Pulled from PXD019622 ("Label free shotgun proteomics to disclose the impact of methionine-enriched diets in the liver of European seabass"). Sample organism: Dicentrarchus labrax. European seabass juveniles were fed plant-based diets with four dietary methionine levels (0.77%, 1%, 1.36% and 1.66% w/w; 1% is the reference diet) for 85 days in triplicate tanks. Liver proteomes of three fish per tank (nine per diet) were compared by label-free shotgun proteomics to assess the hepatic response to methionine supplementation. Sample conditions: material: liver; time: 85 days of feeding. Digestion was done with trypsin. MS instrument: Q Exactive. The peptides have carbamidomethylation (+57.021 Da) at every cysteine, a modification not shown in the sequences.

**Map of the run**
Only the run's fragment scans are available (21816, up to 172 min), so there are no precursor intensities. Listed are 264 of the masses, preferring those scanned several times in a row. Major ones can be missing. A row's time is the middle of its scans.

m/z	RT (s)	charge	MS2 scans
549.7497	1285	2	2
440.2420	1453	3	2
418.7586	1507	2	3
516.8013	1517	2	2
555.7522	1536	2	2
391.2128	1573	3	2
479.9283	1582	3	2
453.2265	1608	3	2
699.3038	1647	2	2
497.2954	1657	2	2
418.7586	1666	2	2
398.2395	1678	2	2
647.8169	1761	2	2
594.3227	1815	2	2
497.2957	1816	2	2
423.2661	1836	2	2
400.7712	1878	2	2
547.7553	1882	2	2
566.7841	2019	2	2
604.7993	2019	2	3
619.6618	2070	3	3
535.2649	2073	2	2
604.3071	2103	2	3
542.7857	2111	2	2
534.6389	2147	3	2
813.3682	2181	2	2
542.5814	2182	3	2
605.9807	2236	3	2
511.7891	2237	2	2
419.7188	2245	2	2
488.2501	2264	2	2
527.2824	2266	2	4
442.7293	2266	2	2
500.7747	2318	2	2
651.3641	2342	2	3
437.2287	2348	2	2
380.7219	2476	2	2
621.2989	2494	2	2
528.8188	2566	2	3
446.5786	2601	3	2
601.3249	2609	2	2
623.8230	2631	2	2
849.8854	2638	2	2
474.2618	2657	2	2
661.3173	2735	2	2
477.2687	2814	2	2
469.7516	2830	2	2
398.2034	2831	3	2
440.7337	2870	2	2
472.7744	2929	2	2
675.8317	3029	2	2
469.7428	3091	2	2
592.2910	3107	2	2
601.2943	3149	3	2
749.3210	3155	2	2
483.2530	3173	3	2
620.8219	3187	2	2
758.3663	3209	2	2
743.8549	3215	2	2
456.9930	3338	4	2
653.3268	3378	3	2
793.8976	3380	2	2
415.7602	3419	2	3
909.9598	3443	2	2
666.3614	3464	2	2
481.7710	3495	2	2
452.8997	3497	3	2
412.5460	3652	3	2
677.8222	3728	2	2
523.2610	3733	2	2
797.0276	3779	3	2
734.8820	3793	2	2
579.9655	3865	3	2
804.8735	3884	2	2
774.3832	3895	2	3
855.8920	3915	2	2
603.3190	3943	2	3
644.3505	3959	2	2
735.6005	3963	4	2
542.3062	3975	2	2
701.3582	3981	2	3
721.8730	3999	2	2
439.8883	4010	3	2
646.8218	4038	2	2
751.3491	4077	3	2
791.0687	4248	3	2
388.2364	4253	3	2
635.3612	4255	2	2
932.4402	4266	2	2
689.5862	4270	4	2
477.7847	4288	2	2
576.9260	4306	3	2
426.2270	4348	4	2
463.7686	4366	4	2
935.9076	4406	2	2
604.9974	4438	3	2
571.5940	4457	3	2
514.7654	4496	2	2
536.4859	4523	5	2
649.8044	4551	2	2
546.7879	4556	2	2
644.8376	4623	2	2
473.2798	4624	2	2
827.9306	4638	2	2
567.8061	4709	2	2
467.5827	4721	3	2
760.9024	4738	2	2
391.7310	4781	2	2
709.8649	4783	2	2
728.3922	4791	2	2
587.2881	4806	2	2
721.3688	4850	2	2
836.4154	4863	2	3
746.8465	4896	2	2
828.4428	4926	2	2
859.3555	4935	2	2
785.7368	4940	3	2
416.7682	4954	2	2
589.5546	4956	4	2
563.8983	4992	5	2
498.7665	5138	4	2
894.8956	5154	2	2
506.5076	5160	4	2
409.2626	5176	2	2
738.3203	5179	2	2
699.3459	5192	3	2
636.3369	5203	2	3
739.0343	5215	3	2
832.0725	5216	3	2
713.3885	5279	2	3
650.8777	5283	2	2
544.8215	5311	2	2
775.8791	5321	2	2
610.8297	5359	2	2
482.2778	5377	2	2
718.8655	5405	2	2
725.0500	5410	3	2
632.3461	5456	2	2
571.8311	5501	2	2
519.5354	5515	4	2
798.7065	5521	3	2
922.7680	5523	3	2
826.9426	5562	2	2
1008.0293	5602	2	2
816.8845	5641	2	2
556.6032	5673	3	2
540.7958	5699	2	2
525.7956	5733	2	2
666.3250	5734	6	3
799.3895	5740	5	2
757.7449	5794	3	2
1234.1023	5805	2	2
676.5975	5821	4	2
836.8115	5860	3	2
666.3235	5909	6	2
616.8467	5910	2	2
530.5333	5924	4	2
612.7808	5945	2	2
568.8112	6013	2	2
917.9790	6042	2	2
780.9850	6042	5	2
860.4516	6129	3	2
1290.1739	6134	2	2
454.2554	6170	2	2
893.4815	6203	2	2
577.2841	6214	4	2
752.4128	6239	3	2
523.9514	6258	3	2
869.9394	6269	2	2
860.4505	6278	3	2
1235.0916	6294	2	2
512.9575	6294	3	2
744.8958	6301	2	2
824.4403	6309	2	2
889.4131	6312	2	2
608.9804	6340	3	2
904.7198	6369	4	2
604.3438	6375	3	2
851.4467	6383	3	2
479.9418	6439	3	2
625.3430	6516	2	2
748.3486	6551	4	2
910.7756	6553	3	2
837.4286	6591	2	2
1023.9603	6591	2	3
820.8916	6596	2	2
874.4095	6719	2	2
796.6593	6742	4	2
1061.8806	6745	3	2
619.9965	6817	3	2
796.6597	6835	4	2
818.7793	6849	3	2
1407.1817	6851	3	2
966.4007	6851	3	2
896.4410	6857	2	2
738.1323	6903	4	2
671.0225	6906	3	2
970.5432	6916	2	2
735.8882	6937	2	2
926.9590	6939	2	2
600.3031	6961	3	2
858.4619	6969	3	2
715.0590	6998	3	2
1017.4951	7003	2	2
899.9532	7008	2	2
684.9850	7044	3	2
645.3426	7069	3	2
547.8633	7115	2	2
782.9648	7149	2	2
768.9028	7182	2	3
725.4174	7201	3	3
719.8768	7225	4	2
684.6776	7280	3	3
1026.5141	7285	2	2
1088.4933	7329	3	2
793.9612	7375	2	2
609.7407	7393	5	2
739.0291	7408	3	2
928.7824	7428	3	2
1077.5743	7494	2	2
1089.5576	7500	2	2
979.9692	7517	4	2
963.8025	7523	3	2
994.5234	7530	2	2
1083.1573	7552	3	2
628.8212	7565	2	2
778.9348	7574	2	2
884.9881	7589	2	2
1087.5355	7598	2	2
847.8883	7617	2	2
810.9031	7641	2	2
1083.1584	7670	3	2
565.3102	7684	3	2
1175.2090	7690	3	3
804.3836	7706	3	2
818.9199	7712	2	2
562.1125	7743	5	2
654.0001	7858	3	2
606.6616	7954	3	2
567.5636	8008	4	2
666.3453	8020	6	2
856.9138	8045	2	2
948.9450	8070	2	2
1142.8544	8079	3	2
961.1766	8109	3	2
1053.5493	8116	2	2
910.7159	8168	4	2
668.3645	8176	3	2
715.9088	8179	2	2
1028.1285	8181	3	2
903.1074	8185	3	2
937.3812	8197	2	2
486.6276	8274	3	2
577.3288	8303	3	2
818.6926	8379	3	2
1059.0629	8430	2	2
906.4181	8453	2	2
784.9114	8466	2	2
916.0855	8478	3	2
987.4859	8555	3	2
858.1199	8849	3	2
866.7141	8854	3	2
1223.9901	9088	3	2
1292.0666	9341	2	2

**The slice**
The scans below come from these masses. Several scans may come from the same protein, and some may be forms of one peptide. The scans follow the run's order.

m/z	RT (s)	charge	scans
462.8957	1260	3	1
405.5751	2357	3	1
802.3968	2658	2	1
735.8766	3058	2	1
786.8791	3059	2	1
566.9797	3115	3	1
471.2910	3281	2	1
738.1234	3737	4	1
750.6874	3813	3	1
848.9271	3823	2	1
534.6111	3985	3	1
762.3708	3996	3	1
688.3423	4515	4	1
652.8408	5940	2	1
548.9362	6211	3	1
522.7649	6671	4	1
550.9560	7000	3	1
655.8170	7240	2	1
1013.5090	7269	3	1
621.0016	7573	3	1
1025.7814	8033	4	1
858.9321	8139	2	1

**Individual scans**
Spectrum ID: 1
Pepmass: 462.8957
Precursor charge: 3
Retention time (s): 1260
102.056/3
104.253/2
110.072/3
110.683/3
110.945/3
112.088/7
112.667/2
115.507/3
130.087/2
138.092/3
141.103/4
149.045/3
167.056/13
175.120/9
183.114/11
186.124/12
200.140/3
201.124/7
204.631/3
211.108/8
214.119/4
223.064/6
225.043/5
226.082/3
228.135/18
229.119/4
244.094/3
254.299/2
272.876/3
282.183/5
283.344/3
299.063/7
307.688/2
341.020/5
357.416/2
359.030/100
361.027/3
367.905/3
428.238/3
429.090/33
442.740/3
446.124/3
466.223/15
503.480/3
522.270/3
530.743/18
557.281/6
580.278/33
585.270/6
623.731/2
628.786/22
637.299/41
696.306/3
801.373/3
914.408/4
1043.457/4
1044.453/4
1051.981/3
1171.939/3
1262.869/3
Explained peaks: 175.120 y1; 466.223 y7(2+); 530.743 y8(2+); 580.278 y9(2+); 637.299 y10(2+); 228.135 b2; 428.238 y3-17; 557.281 y4-17; 914.408 y7-17; 1043.457 y8-17; 628.786 y10-17(2+); 211.108 b2-17; 200.140 a2; 102.056 imm(E); 112.088 imm(R-17); 1044.453 y8-17 isotope
Putative peptide: INVENNEENRR, 99%
Protein: Fructose-bisphosphate aldolase (aldob, A0A8C4EGH7)

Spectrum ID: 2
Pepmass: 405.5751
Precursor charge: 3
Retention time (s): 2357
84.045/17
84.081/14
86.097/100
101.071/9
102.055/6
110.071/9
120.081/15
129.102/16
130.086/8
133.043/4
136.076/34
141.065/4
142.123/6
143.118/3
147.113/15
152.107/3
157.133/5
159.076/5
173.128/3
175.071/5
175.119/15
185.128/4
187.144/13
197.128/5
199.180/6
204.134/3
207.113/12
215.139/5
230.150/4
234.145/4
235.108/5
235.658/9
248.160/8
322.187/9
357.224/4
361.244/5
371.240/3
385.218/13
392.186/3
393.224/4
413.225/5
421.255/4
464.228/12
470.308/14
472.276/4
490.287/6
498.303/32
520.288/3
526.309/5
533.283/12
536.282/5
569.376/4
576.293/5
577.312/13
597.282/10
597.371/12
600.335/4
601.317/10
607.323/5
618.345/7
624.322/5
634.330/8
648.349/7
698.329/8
Explained peaks: 147.113 y1; 248.160 y2; 361.244 y3; 490.287 y4; 618.345 y5; 385.218 b3; 498.303 b4; 597.371 b5; 129.102 y1-18; 130.086 y1-17; 230.150 y2-18; 472.276 y4-18; 600.335 y5-18; 601.317 y5-17; 120.081 b2-17(2+); 357.224 a3; 470.308 a4; 569.376 a5; 187.144 int(LT-28); 197.128 int(LT-18); 215.139 int(LT); 84.045 imm(E-18); 84.081 imm(K-17); 86.097 imm(L/I); 101.071 imm(Q); 102.055 imm(E)
Putative peptide: VREIVQELTK, 99%
Protein: Calponin-homology (CH) domain-containing protein (A0A8P4KSI7)

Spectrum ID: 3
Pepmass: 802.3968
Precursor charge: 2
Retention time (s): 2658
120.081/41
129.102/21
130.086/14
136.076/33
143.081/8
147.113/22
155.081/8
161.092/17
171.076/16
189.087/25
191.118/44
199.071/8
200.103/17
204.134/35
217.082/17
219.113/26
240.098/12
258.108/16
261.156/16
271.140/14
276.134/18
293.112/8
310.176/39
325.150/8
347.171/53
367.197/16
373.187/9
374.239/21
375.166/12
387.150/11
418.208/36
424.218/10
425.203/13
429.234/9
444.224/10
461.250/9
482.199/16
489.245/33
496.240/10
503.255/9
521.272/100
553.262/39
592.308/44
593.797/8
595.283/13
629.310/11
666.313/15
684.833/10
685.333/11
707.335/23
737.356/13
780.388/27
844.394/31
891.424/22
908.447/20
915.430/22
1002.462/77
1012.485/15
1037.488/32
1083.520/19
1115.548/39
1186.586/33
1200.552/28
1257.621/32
Explained peaks: 147.113 y1; 204.134 y2; 367.197 y3; 424.218 y4; 521.272 y5; 592.308 y6; 707.335 y7; 844.394 y8; 915.430 y9; 1002.462 y10; 1115.548 y11; 1186.586 y12; 593.797 y12(2+); 1257.621 y13; 629.310 y13(2+); 219.113 b2; 347.171 b3; 418.208 b4; 489.245 b5; 1012.485 b10; 1083.520 b11; 129.102 y1-18; 130.086 y1-17; 684.833 y14-17(2+); 191.118 a2; 461.250 a5; 143.081 int(AA); 155.081 int(PG); 200.103 int(QA); 271.140 int(QAA); 276.134 int(FQ); 375.166 int(PGYG); 120.081 imm(F); 136.076 imm(Y); 685.333 y14-17(2+) isotope
Putative peptide: AFQAAISAHDAPGYGK, 99%
Protein: Nipsnap homolog 3A (NIPSNAP3B, A0A8P4KEW4)
Probably co-isolated: TSSEYEQNLGADYK [z=2] - 189.087 b2; 310.176 y2; 425.203 y3; 496.240 y4; 553.262 y5; 780.388 y7; 908.447 y8; 1037.488 y9; 1200.552 y10

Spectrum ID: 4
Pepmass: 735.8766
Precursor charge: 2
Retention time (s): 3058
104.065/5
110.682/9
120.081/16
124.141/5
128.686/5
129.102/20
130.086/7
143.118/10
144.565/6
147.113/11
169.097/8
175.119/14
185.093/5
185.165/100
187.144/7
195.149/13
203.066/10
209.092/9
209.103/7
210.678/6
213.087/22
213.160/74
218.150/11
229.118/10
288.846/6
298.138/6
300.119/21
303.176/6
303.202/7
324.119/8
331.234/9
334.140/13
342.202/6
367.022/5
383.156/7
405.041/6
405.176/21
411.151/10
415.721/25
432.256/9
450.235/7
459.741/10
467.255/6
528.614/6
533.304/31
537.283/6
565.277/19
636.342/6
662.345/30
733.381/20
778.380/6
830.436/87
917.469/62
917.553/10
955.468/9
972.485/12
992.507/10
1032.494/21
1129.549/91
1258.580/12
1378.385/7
Explained peaks: 175.119 y1; 432.256 y4; 533.304 y5; 662.345 y6; 733.381 y7; 830.436 y8; 415.721 y8(2+); 917.469 y9; 1032.494 y10; 1129.549 y11; 565.277 y11(2+); 1258.580 y12; 213.160 b2; 342.202 b3; 450.235 y9-18(2+); 195.149 b2-18; 185.165 a2; 169.097 int(PA); 185.093 int(SP); 203.066 int(DS); 213.087 int(PD); 229.118 int(VE); 298.138 int(PAE); 300.119 int(PDS)
Putative peptide: LVEPDSPAETSGLR, 99%
Protein: Na(+)/H(+) exchange regulatory cofactor NHE-RF1 (nherf1b, A0A8P4GE43)

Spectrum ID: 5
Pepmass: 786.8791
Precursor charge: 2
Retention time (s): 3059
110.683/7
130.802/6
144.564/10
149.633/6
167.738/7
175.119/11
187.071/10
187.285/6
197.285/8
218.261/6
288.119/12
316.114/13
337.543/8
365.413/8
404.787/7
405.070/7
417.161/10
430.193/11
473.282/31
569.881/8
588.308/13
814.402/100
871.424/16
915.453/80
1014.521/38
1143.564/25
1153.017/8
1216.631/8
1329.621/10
Explained peaks: 175.119 y1; 473.282 y5; 588.308 y6; 814.402 y8; 915.453 y9; 1014.521 y10; 1143.564 y11; 1329.621 y13; 430.193 b5; 187.071 int(GE); 288.119 int(TGE); 316.114 int(GEE); 417.161 int(TGEE)
Putative peptide: AATGEEVTPEDLGGAR, 99%
Protein: methylcrotonoyl-CoA carboxylase (si:ch211-198n5.11, A0A8P4G2N2)

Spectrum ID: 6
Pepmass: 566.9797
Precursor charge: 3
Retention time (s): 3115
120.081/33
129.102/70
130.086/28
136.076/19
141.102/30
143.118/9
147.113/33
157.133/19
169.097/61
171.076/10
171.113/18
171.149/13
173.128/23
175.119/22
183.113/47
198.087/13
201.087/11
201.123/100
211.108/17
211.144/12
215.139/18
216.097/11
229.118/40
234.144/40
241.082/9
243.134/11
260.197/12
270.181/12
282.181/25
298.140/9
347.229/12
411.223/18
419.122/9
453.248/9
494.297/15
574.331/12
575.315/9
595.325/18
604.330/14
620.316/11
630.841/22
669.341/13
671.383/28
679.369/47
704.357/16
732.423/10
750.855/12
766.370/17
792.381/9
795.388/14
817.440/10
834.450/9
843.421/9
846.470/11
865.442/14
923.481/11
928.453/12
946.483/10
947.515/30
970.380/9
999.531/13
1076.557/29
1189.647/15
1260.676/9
Explained peaks: 147.113 y1; 234.144 y2; 347.229 y3; 604.330 y5; 732.423 y6; 846.470 y7; 947.515 y8; 1076.557 y9; 1189.647 y10; 595.325 y10(2+); 1260.676 y11; 630.841 y11(2+); 679.369 y12(2+); 453.248 y12(3+); 229.118 b2; 129.102 y1-18; 130.086 y1-17; 211.108 b2-18; 201.123 a2; 282.181 int(LPA); 411.223 int(PALE)
Putative peptide: EVLPALETNKEQISK, 99%
Protein: Prefoldin subunit 2 (A0A8C4F3T1)

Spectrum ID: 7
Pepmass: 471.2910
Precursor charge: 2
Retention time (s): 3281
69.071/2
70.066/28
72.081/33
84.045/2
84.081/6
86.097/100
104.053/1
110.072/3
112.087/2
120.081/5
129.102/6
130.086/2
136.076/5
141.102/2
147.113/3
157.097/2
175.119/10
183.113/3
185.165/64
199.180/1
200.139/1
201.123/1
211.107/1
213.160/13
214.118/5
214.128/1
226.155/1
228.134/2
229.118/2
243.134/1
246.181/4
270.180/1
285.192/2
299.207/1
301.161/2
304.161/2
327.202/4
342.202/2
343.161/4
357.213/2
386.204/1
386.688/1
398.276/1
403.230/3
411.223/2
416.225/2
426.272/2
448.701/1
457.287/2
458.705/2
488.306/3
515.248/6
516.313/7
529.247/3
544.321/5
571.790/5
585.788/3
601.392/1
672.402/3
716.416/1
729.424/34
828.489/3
Explained peaks: 175.119 y1; 304.161 y2; 403.230 y3; 516.313 y4; 672.402 y6; 729.424 y7; 828.489 y8; 213.160 b2; 270.180 b3; 327.202 b4; 426.272 b5; 386.204 y3-17; 185.165 a2; 299.207 a4; 398.276 a5; 129.102 int(VG-28); 157.097 int(VG); 201.123 int(VE-28); 211.107 int(VE-18); 214.118 int(VGG); 229.118 int(VE); 342.202 int(LVE); 72.081 imm(V); 84.045 imm(E-18); 86.097 imm(L/I); 112.087 imm(R-17)
Putative peptide: LVGGVLVER, 99%
Protein: Prefoldin subunit 2 (A0A8C4F3T1)

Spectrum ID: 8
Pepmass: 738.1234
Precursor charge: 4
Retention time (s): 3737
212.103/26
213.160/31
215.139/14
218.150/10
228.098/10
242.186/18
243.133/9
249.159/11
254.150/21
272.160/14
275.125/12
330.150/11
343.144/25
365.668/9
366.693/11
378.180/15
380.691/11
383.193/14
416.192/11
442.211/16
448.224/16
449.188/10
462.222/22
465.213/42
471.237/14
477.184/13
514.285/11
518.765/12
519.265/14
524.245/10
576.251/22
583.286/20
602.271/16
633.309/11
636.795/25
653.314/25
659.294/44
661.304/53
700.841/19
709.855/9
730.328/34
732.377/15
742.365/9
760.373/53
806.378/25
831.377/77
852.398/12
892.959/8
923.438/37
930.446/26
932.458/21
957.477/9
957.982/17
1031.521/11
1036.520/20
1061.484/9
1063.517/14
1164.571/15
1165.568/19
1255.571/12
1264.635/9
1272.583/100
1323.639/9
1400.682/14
Explained peaks: 218.150 y2; 378.180 y3; 465.213 y4; 602.271 y5; 659.294 y6; 330.150 y6(2+); 730.328 y7; 365.668 y7(2+); 831.377 y8; 416.192 y8(2+); 930.446 y9; 1061.484 y10; 1272.583 y12; 636.795 y12(2+); 1400.682 y13; 700.841 y13(2+); 892.959 y17(2+); 957.477 y18(2+); 272.160 b3; 524.245 b5; 661.304 b6; 760.373 b7; 380.691 b7(2+); 923.438 b8; 462.222 b8(2+); 1036.520 b9; 518.765 b9(2+); 1165.568 b10; 583.286 b10(2+); 1323.639 b12; 254.150 b3-18; 742.365 b7-18; 653.314 b12-18(2+); 709.855 b13-18(2+); 633.309 a6; 732.377 a7; 212.103 int(PN); 215.139 int(TL); 242.186 int(LK); 243.133 int(LE); 275.125 int(HH); 343.144 int(PNM); 442.211 int(PNMV); 471.237 int(KPNM); 477.184 int(SDHH); 519.265 b9(2+) isotope; 957.982 y18(2+) isotope
Putative peptide: ALSDHHVYLEGTLLKPNMVTAGHSCAK, 99%
Protein: Fructose-bisphosphate aldolase (aldob, A0A8C4EGH7)

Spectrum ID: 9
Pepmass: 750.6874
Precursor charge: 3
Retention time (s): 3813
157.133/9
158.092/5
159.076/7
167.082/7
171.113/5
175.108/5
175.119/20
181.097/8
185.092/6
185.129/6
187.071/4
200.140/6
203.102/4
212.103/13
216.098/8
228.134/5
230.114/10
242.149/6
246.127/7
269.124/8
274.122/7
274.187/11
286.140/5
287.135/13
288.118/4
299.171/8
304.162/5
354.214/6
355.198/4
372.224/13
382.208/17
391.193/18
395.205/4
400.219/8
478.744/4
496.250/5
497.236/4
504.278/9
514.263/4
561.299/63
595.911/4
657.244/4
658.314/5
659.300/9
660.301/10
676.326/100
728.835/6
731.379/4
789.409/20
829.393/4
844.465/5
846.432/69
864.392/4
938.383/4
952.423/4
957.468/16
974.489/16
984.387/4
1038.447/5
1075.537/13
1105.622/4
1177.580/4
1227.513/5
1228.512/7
Explained peaks: 175.119 y1; 304.162 y2; 391.193 y3; 504.278 y4; 561.299 y5; 676.326 y6; 789.409 y7; 395.205 y7(2+); 846.432 y8; 974.489 y9; 1075.537 y10; 159.076 b2; 230.114 b3; 287.135 b4; 400.219 b5; 514.263 b6; 158.092 y1-17; 658.314 y6-18; 659.300 y6-17; 957.468 y9-17; 478.744 y9-18(2+); 212.103 b3-18; 269.124 b4-18; 382.208 b5-18; 496.250 b6-18; 497.236 b6-17; 372.224 a5; 171.113 int(GL); 175.108 int(TT-28); 185.092 int(TT-18); 187.071 int(GE); 200.140 int(LN-28); 203.102 int(TT); 228.134 int(LN); 242.149 int(AGL); 286.140 int(GLD); 288.118 int(GET); 299.171 int(QGL)
Putative peptide: GTAGLNGTDGETTTQGLDGLSER, 99%
Protein: Fructose-bisphosphate aldolase (aldob, A0A8C4EGH7)

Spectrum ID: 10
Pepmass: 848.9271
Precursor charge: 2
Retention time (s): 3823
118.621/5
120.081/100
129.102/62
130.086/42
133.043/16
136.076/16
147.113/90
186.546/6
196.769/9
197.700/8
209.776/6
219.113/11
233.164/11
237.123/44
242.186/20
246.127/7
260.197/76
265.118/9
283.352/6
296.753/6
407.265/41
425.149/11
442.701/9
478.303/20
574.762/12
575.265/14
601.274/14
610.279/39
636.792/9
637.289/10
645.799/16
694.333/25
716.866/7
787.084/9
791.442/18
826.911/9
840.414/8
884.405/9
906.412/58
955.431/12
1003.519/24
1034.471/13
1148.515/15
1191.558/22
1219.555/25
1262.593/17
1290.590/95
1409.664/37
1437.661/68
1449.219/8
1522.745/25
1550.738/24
Explained peaks: 147.113 y1; 260.197 y2; 407.265 y3; 478.303 y4; 791.442 y7; 1003.519 y9; 716.866 y12(2+); 265.118 b2; 425.149 b3; 694.333 b5; 906.412 b7; 1034.471 b8; 1148.515 b9; 574.762 b9(2+); 1219.555 b10; 610.279 b10(2+); 1290.590 b11; 645.799 b11(2+); 1437.661 b12; 1550.738 b13; 129.102 y1-18; 130.086 y1-17; 242.186 y2-18; 601.274 b10-18(2+); 636.792 b11-18(2+); 637.289 b11-17(2+); 237.123 a2; 1191.558 a10; 1262.593 a11; 1409.664 a12; 1522.745 a13; 840.414 precursor-17(2+); 219.113 int(AF); 120.081 imm(F); 133.043 imm(C(cam)); 136.076 imm(Y); 575.265 b9(2+) isotope
Putative peptide: TYCIRPDQNAAFLK, 99%
Protein: Nipsnap homolog 3A (NIPSNAP3B, A0A8P4KEW4)

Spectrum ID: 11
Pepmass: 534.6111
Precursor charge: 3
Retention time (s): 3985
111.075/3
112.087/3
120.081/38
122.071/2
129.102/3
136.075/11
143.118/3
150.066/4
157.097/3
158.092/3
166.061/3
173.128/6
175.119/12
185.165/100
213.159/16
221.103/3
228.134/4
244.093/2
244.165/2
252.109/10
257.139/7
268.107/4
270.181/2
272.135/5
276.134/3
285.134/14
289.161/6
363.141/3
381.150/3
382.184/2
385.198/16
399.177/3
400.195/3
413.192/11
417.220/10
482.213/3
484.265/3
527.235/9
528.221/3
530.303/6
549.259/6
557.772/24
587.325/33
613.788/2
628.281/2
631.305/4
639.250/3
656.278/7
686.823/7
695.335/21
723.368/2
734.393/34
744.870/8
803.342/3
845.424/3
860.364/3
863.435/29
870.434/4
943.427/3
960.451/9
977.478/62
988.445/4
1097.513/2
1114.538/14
Explained peaks: 175.119 y1; 289.161 y2; 417.220 y3; 530.303 y4; 587.325 y5; 734.393 y6; 863.435 y7; 977.478 y8; 1114.538 y9; 557.772 y9(2+); 631.305 y10(2+); 695.335 y12(2+); 744.870 y13(2+); 213.159 b2; 270.181 b3; 158.092 y1-17; 272.135 y2-17; 400.195 y3-17; 257.139 y4-17(2+); 845.424 y7-18; 960.451 y8-17; 1097.513 y9-17; 549.259 y9-17(2+); 686.823 y12-17(2+); 185.165 a2; 129.102 int(VG-28); 157.097 int(VG); 228.134 int(VGA); 244.093 int(NE); 252.109 int(HN); 276.134 int(GAF); 285.134 int(FH); 363.141 int(HNE-18); 381.150 int(HNE); 399.177 int(FHN); 413.192 int(GAFH); 528.221 int(FHNE); 112.087 imm(R-17); 120.081 imm(F)
Putative peptide: LVGAFHNEFGLQNR, 99%
Protein: Nipsnap homolog 3A (NIPSNAP3B, A0A8P4KEW4)

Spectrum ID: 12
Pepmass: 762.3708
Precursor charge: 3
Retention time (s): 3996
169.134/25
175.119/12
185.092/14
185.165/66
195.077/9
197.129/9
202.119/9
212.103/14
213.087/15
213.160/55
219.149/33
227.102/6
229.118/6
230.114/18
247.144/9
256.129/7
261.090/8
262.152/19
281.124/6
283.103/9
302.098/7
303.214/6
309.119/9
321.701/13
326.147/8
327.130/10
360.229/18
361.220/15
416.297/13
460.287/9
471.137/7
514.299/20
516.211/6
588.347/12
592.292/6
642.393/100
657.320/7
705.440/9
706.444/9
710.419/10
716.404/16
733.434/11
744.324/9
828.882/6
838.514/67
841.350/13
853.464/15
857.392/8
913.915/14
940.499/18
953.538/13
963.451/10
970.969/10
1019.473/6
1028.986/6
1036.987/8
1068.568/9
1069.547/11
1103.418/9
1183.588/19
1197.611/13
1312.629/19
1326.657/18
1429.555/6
Explained peaks: 175.119 y1; 262.152 y2; 361.220 y3; 460.287 y4; 588.347 y5; 716.404 y6; 853.464 y7; 940.499 y8; 1069.547 y9; 1183.588 y10; 592.292 y10(2+); 1312.629 y11; 913.915 y16(2+); 963.451 y17(2+); 1036.987 y18(2+); 213.160 b2; 360.229 b3; 185.165 a2; 302.098 int(GED)
Putative peptide: LVFVNGEDVENESHQQVVSR, 90%
Protein: Na(+)/H(+) exchange regulatory cofactor NHE-RF1 (nherf1b, A0A8P4GE43)

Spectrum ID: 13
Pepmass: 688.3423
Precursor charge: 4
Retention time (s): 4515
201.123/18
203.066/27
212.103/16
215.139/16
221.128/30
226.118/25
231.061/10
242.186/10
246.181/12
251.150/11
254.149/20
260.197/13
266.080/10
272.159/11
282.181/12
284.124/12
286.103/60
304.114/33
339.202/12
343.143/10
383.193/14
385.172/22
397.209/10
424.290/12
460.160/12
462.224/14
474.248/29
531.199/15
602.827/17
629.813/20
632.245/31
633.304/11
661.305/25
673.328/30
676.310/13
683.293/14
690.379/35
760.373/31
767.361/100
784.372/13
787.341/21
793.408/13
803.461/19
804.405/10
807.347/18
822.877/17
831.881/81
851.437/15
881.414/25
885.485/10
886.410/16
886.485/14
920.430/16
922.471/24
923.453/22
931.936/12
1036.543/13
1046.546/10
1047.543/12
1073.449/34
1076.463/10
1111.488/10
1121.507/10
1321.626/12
Against scan 8, the neutral mass is about 199.12 Da lighter. Shared peaks include scan 8's b3, b6, b7 and b8(2+). Shifted by that mass: that scan's y4 to 266.080 (y2 here), y6 to 460.160 (y4 here), y7 to 531.199 (y5 here), y8 to 632.245 (y6 here), y12 to 1073.449 (y10 here).
Explained peaks: 266.080 y2; 460.160 y4; 531.199 y5; 632.245 y6; 1073.449 y10; 272.159 b3; 661.305 b6; 760.373 b7; 462.224 b8(2+); 254.149 b3-18
Putative peptide: ALSDHHVYLEGTLLKPNMVTAGHSC, 90%
Protein: Fructose-bisphosphate aldolase (aldob, A0A8C4EGH7)

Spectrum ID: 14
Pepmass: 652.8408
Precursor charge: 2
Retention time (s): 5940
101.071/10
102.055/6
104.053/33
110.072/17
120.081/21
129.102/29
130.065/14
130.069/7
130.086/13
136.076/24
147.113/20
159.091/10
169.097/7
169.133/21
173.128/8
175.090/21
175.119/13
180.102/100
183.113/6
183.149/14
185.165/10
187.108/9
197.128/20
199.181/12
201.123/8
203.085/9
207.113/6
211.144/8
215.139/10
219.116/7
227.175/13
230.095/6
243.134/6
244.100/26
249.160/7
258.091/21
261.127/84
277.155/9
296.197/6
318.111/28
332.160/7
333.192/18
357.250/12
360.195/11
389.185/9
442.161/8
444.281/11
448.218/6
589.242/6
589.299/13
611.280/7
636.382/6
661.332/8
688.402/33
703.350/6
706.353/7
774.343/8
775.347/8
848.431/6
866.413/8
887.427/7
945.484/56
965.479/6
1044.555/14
Explained peaks: 147.113 y1; 357.250 y3; 444.281 y4; 688.402 y6; 848.431 y7; 945.484 y8; 1044.555 y9; 261.127 b2; 360.195 b3; 129.102 y1-18; 130.086 y1-17; 197.128 b2-64; 296.197 b3-64; 332.160 int(PFS); 589.242 int(PCPFS); 104.053 imm(M); 120.081 imm(F)
Putative peptide: LM(ox)VPCPFSPLK, 99%
Protein: Nipsnap homolog 3A (NIPSNAP3B, A0A8P4KEW4)

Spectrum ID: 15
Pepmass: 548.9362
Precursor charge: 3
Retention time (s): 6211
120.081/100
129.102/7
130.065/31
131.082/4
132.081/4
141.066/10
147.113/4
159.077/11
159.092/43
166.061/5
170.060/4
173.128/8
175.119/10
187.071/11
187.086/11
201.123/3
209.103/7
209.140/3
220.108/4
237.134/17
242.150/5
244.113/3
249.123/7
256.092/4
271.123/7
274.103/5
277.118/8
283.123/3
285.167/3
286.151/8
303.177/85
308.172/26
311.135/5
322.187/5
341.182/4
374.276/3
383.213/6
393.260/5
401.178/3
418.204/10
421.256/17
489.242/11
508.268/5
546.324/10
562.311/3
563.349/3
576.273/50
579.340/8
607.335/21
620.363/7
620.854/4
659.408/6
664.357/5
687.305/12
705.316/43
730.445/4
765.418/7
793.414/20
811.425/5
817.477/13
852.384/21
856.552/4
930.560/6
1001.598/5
Explained peaks: 175.119 y1; 303.177 y2; 418.204 y3; 489.242 y4; 576.273 y5; 705.316 y6; 852.384 y7; 237.134 b2; 308.172 b3; 421.256 b4; 607.335 b5; 793.414 b6; 285.167 y2-18; 286.151 y2-17; 401.178 y3-17; 687.305 y6-18; 209.140 a2; 393.260 a4; 579.340 a5; 765.418 a6; 131.082 int(SA-28); 141.066 int(SA-18); 159.077 int(SA); 209.103 int(HA); 249.123 int(FE-28); 277.118 int(FE); 322.187 int(HAL); 508.268 int(HALW); 120.081 imm(F); 159.092 imm(W)
Putative peptide: VHALWWFESADQR, 99%
Protein: Nipsnap homolog 3A (NIPSNAP3B, A0A8P4KEW4)
Probably co-isolated: ADSLQQALSALGDKVK [z=3] - 147.113 y1; 187.071 b2; 274.103 b3; 374.276 y3; 546.324 y5; 659.408 y6; 730.445 y7; 817.477 y8; 930.560 y9; 1001.598 y10

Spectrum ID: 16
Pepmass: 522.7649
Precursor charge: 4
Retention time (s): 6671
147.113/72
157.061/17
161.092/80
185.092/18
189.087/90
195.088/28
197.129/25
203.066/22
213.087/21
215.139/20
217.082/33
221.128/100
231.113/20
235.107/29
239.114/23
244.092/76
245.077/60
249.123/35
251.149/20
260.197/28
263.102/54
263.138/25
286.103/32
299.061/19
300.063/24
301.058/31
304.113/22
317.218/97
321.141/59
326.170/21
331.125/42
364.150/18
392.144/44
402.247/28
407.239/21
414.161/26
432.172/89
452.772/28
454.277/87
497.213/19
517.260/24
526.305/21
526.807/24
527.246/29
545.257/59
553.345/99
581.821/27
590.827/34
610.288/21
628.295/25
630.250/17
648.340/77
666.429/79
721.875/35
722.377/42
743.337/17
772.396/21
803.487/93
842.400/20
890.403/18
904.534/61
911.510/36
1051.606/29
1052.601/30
Explained peaks: 147.113 y1; 260.197 y2; 317.218 y3; 454.277 y4; 553.345 y5; 666.429 y6; 803.487 y7; 402.247 y7(2+); 904.534 y8; 452.772 y8(2+); 1051.606 y9; 526.305 y9(2+); 590.827 y10(2+); 648.340 y11(2+); 721.875 y12(2+); 772.396 y13(2+); 189.087 b2; 304.113 b3; 432.172 b4; 545.257 b5; 610.288 b16(3+); 581.821 y10-18(2+); 286.103 b3-18; 414.161 b4-18; 527.246 b5-18; 628.295 b6-18; 161.092 a2; 517.260 a5; 195.088 int(HG); 197.129 int(LT-18); 203.066 int(SD); 215.139 int(LT); 217.082 int(DE-28); 221.128 int(TF-28); 231.113 int(TF-18); 235.107 int(FD-28); 239.114 int(TH); 244.092 int(DQ); 245.077 int(DE); 249.123 int(TF); 251.149 int(HI); 263.102 int(FD); 331.125 int(SDQ); 364.150 int(TFD); 392.144 int(FDE); 407.239 int(IVHG); 526.807 y9(2+) isotope; 722.377 y12(2+) isotope; 1052.601 y9 isotope
Putative peptide: TSDQLTFDEFTHIVHGLK, 99%
Protein: Calponin-homology (CH) domain-containing protein (A0A8P4KSI7)

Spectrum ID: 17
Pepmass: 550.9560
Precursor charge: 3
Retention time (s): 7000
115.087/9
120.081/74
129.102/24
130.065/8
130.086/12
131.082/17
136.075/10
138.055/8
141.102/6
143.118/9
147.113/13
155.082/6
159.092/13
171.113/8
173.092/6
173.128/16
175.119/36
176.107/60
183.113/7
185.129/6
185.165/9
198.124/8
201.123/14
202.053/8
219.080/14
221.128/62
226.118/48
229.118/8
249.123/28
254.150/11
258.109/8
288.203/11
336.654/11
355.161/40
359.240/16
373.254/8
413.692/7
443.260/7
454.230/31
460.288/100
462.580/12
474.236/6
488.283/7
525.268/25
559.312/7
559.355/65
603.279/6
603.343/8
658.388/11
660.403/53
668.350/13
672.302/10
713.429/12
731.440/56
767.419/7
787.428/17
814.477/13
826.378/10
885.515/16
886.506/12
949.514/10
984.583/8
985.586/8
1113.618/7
Explained peaks: 175.119 y1; 288.203 y2; 359.240 y3; 460.288 y4; 559.355 y5; 660.403 y6; 731.440 y7; 949.514 y9; 249.123 b2; 474.236 b4; 603.279 b5; 443.260 y4-17; 713.429 y7-18; 814.477 y8-64; 885.515 y9-64; 984.583 y10-64; 221.128 a2; 143.118 int(VA-28); 155.082 int(AT-18); 171.113 int(VA); 173.092 int(AT); 173.128 int(TV-28); 183.113 int(TV-18); 185.129 int(AL); 198.124 int(PQ-28); 201.123 int(TV); 219.080 int(AM(ox)); 226.118 int(PQ); 229.118 int(EV); 258.109 int(QE); 355.161 int(PQE); 454.230 int(PQEV); 525.268 int(PQEVA); 672.302 int(PQEVAM(ox)); 120.081 imm(F); 985.586 y10-64 isotope
Putative peptide: FTPQEVAM(ox)ATVTALR, 99%
Protein: Fructose-bisphosphate aldolase (aldob, A0A8C4EGH7)

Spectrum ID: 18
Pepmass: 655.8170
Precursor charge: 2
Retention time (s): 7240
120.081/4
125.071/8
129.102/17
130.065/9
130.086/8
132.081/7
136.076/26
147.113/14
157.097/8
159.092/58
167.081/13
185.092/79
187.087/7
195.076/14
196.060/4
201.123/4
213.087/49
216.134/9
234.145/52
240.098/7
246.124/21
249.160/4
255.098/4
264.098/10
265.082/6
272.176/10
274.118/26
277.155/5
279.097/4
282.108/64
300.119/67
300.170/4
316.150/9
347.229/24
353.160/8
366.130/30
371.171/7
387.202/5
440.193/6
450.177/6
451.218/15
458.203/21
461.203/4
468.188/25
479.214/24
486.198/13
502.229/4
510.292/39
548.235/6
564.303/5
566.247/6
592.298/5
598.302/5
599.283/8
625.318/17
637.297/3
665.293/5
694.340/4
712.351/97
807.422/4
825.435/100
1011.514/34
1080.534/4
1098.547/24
Explained peaks: 147.113 y1; 234.145 y2; 347.229 y3; 510.292 y4; 625.318 y5; 712.351 y6; 825.435 y7; 1011.514 y8; 1098.547 y9; 598.302 y10(2+); 213.087 b2; 300.119 b3; 486.198 b4; 599.283 b5; 129.102 y1-18; 130.086 y1-17; 216.134 y2-18; 694.340 y6-18; 807.422 y7-18; 1080.534 y9-18; 195.076 b2-18; 282.108 b3-18; 468.188 b4-18; 185.092 a2; 458.203 a4; 201.123 int(IS); 246.124 int(SW-28); 249.160 int(YL-28); 272.176 int(WI-28); 274.118 int(SW); 277.155 int(YL); 279.097 int(DY); 300.170 int(WI); 316.150 int(ISD); 353.160 int(PSW-18); 366.130 int(SDY); 371.171 int(PSW); 387.202 int(SWI); 479.214 int(ISDY); 502.229 int(WISD); 136.076 imm(Y); 159.092 imm(W)
Putative peptide: DPSWISDYLSK, 99%
Protein: Nipsnap homolog 3A (NIPSNAP3B, A0A8P4KEW4)

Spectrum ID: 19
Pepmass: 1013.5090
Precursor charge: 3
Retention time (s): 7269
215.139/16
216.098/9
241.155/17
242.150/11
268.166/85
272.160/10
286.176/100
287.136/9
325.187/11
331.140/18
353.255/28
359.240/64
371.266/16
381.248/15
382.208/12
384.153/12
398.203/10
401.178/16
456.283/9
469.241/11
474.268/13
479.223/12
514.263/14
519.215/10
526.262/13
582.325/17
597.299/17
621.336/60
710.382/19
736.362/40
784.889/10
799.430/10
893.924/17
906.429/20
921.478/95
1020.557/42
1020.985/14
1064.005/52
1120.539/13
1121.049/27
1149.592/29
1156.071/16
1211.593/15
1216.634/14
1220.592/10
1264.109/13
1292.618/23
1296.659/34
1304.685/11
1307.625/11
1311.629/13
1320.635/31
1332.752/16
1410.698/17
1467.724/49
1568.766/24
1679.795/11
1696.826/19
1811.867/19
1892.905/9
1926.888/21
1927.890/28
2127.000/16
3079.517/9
Explained peaks: 359.240 y3; 474.268 y4; 621.336 y5; 736.362 y6; 921.478 y8; 1020.557 y9; 1149.592 y10; 1296.659 y11; 1410.698 y12; 1467.724 y13; 1568.766 y14; 784.889 y14(2+); 1696.826 y15; 1811.867 y16; 906.429 y16(2+); 1926.888 y17; 2127.000 y19; 1064.005 y19(2+); 1120.539 y20(2+); 1156.071 y21(2+); 1320.635 y25(2+); 286.176 b3; 456.283 b5; 799.430 b9; 1679.795 y15-17; 1211.593 y22-17(2+); 1311.629 y25-18(2+); 268.166 b3-18; 381.248 b4-18; 582.325 b7-18; 710.382 b8-18; 215.139 int(TL); 216.098 int(SQ); 272.160 int(TLG); 287.136 int(SQA); 401.178 int(QTGN); 1121.049 y20(2+) isotope; 1927.890 y17 isotope
Putative peptide: LATLGGSQALSLDDQTGNFEVGKDFDALR, 99%
Protein: Guanine deaminase (gda, A0A8P4KJT6)

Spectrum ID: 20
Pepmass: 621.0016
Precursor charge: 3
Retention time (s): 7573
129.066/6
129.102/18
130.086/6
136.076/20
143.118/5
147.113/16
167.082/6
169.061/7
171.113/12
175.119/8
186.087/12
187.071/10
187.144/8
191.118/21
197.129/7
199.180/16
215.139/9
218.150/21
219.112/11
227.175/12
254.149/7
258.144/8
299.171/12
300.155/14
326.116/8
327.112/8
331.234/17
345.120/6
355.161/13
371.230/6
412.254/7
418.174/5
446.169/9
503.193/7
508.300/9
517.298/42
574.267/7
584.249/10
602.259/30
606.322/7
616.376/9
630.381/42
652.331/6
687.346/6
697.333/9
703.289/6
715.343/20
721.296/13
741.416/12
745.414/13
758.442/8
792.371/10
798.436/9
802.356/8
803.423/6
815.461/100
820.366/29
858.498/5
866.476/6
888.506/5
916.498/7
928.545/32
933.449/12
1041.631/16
Explained peaks: 147.113 y1; 218.150 y2; 331.234 y3; 517.298 y5; 630.381 y6; 758.442 y7; 815.461 y8; 928.545 y9; 1041.631 y10; 219.112 b2; 721.296 b7; 820.366 b8; 933.449 b9; 129.102 y1-18; 130.086 y1-17; 741.416 y7-17; 798.436 y8-17; 703.289 b7-18; 802.356 b8-18; 191.118 a2; 792.371 a8; 143.118 int(LG-28); 169.061 int(GE-18); 171.113 int(LG); 186.087 int(GQ); 187.071 int(GE); 199.180 int(LL-28); 227.175 int(LL); 258.144 int(TGV); 299.171 int(LGQ); 300.155 int(LGE); 327.112 int(PSC-18); 345.120 int(PSC); 371.230 int(TGVL); 412.254 int(LLGQ); 418.174 int(CTGV); 446.169 int(PSCT); 503.193 int(PSCTG); 602.259 int(PSCTGV)
Putative peptide: FAPSCTGVLLGQLGEIAK, 99%
Protein: Guanine deaminase (gda, A0A8P4KJT6)

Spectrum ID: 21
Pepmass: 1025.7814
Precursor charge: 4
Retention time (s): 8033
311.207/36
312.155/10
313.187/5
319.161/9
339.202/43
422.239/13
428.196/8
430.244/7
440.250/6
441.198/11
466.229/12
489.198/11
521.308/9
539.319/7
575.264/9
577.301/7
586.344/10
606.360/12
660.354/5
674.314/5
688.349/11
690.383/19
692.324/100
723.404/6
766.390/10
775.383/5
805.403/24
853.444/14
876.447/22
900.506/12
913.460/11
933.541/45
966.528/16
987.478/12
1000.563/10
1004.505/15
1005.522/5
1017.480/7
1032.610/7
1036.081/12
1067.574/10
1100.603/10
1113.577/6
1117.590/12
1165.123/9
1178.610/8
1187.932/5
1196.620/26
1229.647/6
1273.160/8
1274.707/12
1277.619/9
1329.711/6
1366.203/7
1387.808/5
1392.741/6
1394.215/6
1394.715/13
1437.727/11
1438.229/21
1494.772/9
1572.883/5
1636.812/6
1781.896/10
Explained peaks: 430.244 y3; 586.344 y4; 723.404 y5; 933.541 y7; 1032.610 y8; 1274.707 y10; 1387.808 y11; 1572.883 y13; 900.506 y15(2+); 1000.563 y17(2+); 1036.081 y18(2+); 1100.603 y19(2+); 1165.123 y20(2+); 1229.647 y21(2+); 1273.160 y22(2+); 1394.215 y25(2+); 1437.727 y26(2+); 1187.932 y32(3+); 440.250 b5; 539.319 b6; 1113.577 b11; 422.239 b5-18; 521.308 b6-18; 339.202 int(VPAA); 428.196 int(PGIC); 575.264 int(PGICF); 577.301 int(HRPW); 688.349 int(PGICFL); 1394.715 y25(2+) isotope; 1438.229 y26(2+) isotope
Putative peptide: TVPAAVPGICFLSGGQSEEEASLNLNAINQVPLHRPWK, 99%
Protein: Fructose-bisphosphate aldolase (aldob, A0A8C4EGH7)

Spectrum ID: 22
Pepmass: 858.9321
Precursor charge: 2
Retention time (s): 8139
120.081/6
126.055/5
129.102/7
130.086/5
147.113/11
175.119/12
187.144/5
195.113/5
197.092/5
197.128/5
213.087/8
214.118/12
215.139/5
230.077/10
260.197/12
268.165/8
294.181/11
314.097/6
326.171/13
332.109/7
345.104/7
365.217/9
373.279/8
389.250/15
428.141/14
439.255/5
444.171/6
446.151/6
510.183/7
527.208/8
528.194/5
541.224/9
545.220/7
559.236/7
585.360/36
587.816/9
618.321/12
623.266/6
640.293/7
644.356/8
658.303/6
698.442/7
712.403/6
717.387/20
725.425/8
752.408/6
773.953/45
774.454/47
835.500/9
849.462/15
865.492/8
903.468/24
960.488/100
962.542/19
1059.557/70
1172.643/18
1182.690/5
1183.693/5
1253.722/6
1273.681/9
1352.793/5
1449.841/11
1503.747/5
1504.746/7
Explained peaks: 175.119 y1; 389.250 y3; 618.321 y5; 717.387 y6; 903.468 y7; 960.488 y8; 1059.557 y9; 1172.643 y10; 1273.681 y11; 1503.747 y13; 214.118 b2; 444.171 b4; 545.220 b5; 658.303 b6; 197.092 b2-17; 527.208 b5-18; 528.194 b5-17; 640.293 b6-18; 187.144 int(TI-28); 197.128 int(TI-18); 215.139 int(TI); 230.077 int(ND); 314.097 int(DDT-18); 332.109 int(DDT); 345.104 int(NDD); 446.151 int(NDDT); 1504.746 y13 isotope
Putative peptide: VNDDTIVGWVNDTLR, 99%
Protein: Calponin-homology (CH) domain-containing protein (A0A8P4KSI7)
Probably co-isolated: GLPPVAAYLHIPDIIK [z=2] - 147.113 y1; 260.197 y2; 268.165 b3; 365.217 b4; 373.279 y3; 585.360 y5; 698.442 y6; 835.500 y7; 1182.690 y10; 1253.722 y11; 1352.793 y12; 1449.841 y13

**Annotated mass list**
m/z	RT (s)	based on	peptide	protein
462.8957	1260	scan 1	INVENNEENRR	aldob
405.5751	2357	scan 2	VREIVQELTK	Calponin-homology (CH) domain-containing protein (A0A8P4KSI7)
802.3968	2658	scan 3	AFQAAISAHDAPGYGK	NIPSNAP3B
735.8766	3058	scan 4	LVEPDSPAETSGLR	nherf1b
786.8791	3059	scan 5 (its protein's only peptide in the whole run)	AATGEEVTPEDLGGAR	si:ch211-198n5.11 (rests on one peptide)
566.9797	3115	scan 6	EVLPALETNKEQISK	Prefoldin subunit 2 (A0A8C4F3T1)
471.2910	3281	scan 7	LVGGVLVER	Prefoldin subunit 2 (A0A8C4F3T1)
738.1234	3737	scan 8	ALSDHHVYLEGTLLKPNMVTAGHSCAK	aldob
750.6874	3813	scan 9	GTAGLNGTDGETTTQGLDGLSER	aldob
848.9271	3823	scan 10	TYCIRPDQNAAFLK	NIPSNAP3B
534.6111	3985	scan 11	LVGAFHNEFGLQNR	NIPSNAP3B
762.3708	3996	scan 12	LVFVNGEDVENESHQQVVSR	nherf1b
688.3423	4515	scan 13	ALSDHHVYLEGTLLKPNMVTAGHSC	aldob
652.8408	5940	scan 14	LM(ox)VPCPFSPLK	NIPSNAP3B
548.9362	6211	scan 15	VHALWWFESADQR	NIPSNAP3B
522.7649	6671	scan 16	TSDQLTFDEFTHIVHGLK	Calponin-homology (CH) domain-containing protein (A0A8P4KSI7)
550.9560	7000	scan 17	FTPQEVAM(ox)ATVTALR	aldob
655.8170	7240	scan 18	DPSWISDYLSK	NIPSNAP3B
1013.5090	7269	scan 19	LATLGGSQALSLDDQTGNFEVGKDFDALR	gda
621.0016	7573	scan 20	FAPSCTGVLLGQLGEIAK	gda
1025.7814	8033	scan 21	TVPAAVPGICFLSGGQSEEEASLNLNAINQVPLHRPWK	aldob
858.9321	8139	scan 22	VNDDTIVGWVNDTLR	Calponin-homology (CH) domain-containing protein (A0A8P4KSI7)

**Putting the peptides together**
- Scans 1, 8, 9, 13, 17 and 21: 6 peptides of Fructose-bisphosphate aldolase (aldob, A0A8C4EGH7). These scans cover residues 95-105, 160-182, 264-290, 292-306 and 308-345 of its 412 residues.
- Scans 2, 16 and 22: 3 peptides of Calponin-homology (CH) domain-containing protein (A0A8P4KSI7). These scans cover residues 26-53 and 495-509 of its 605 residues.
- Scans 3, 10, 11, 14, 15 and 18: 6 peptides of Nipsnap homolog 3A (NIPSNAP3B, A0A8P4KEW4). These scans cover residues 48-61, 112-122, 171-213 and 244-254 of its 254 residues.
- Scans 4 and 12: 2 peptides of Na(+)/H(+) exchange regulatory cofactor NHE-RF1 (nherf1b, A0A8P4GE43). These scans cover residues 39-52 and 57-76 of its 412 residues.
- Scans 6 and 7: 2 peptides of Prefoldin subunit 2 (A0A8C4F3T1). These scans cover residues 104-112 and 116-130 of its 190 residues.
- Scans 19 and 20: 2 peptides of Guanine deaminase (gda, A0A8P4KJT6). These scans cover residues 216-233 and 373-401 of its 461 residues.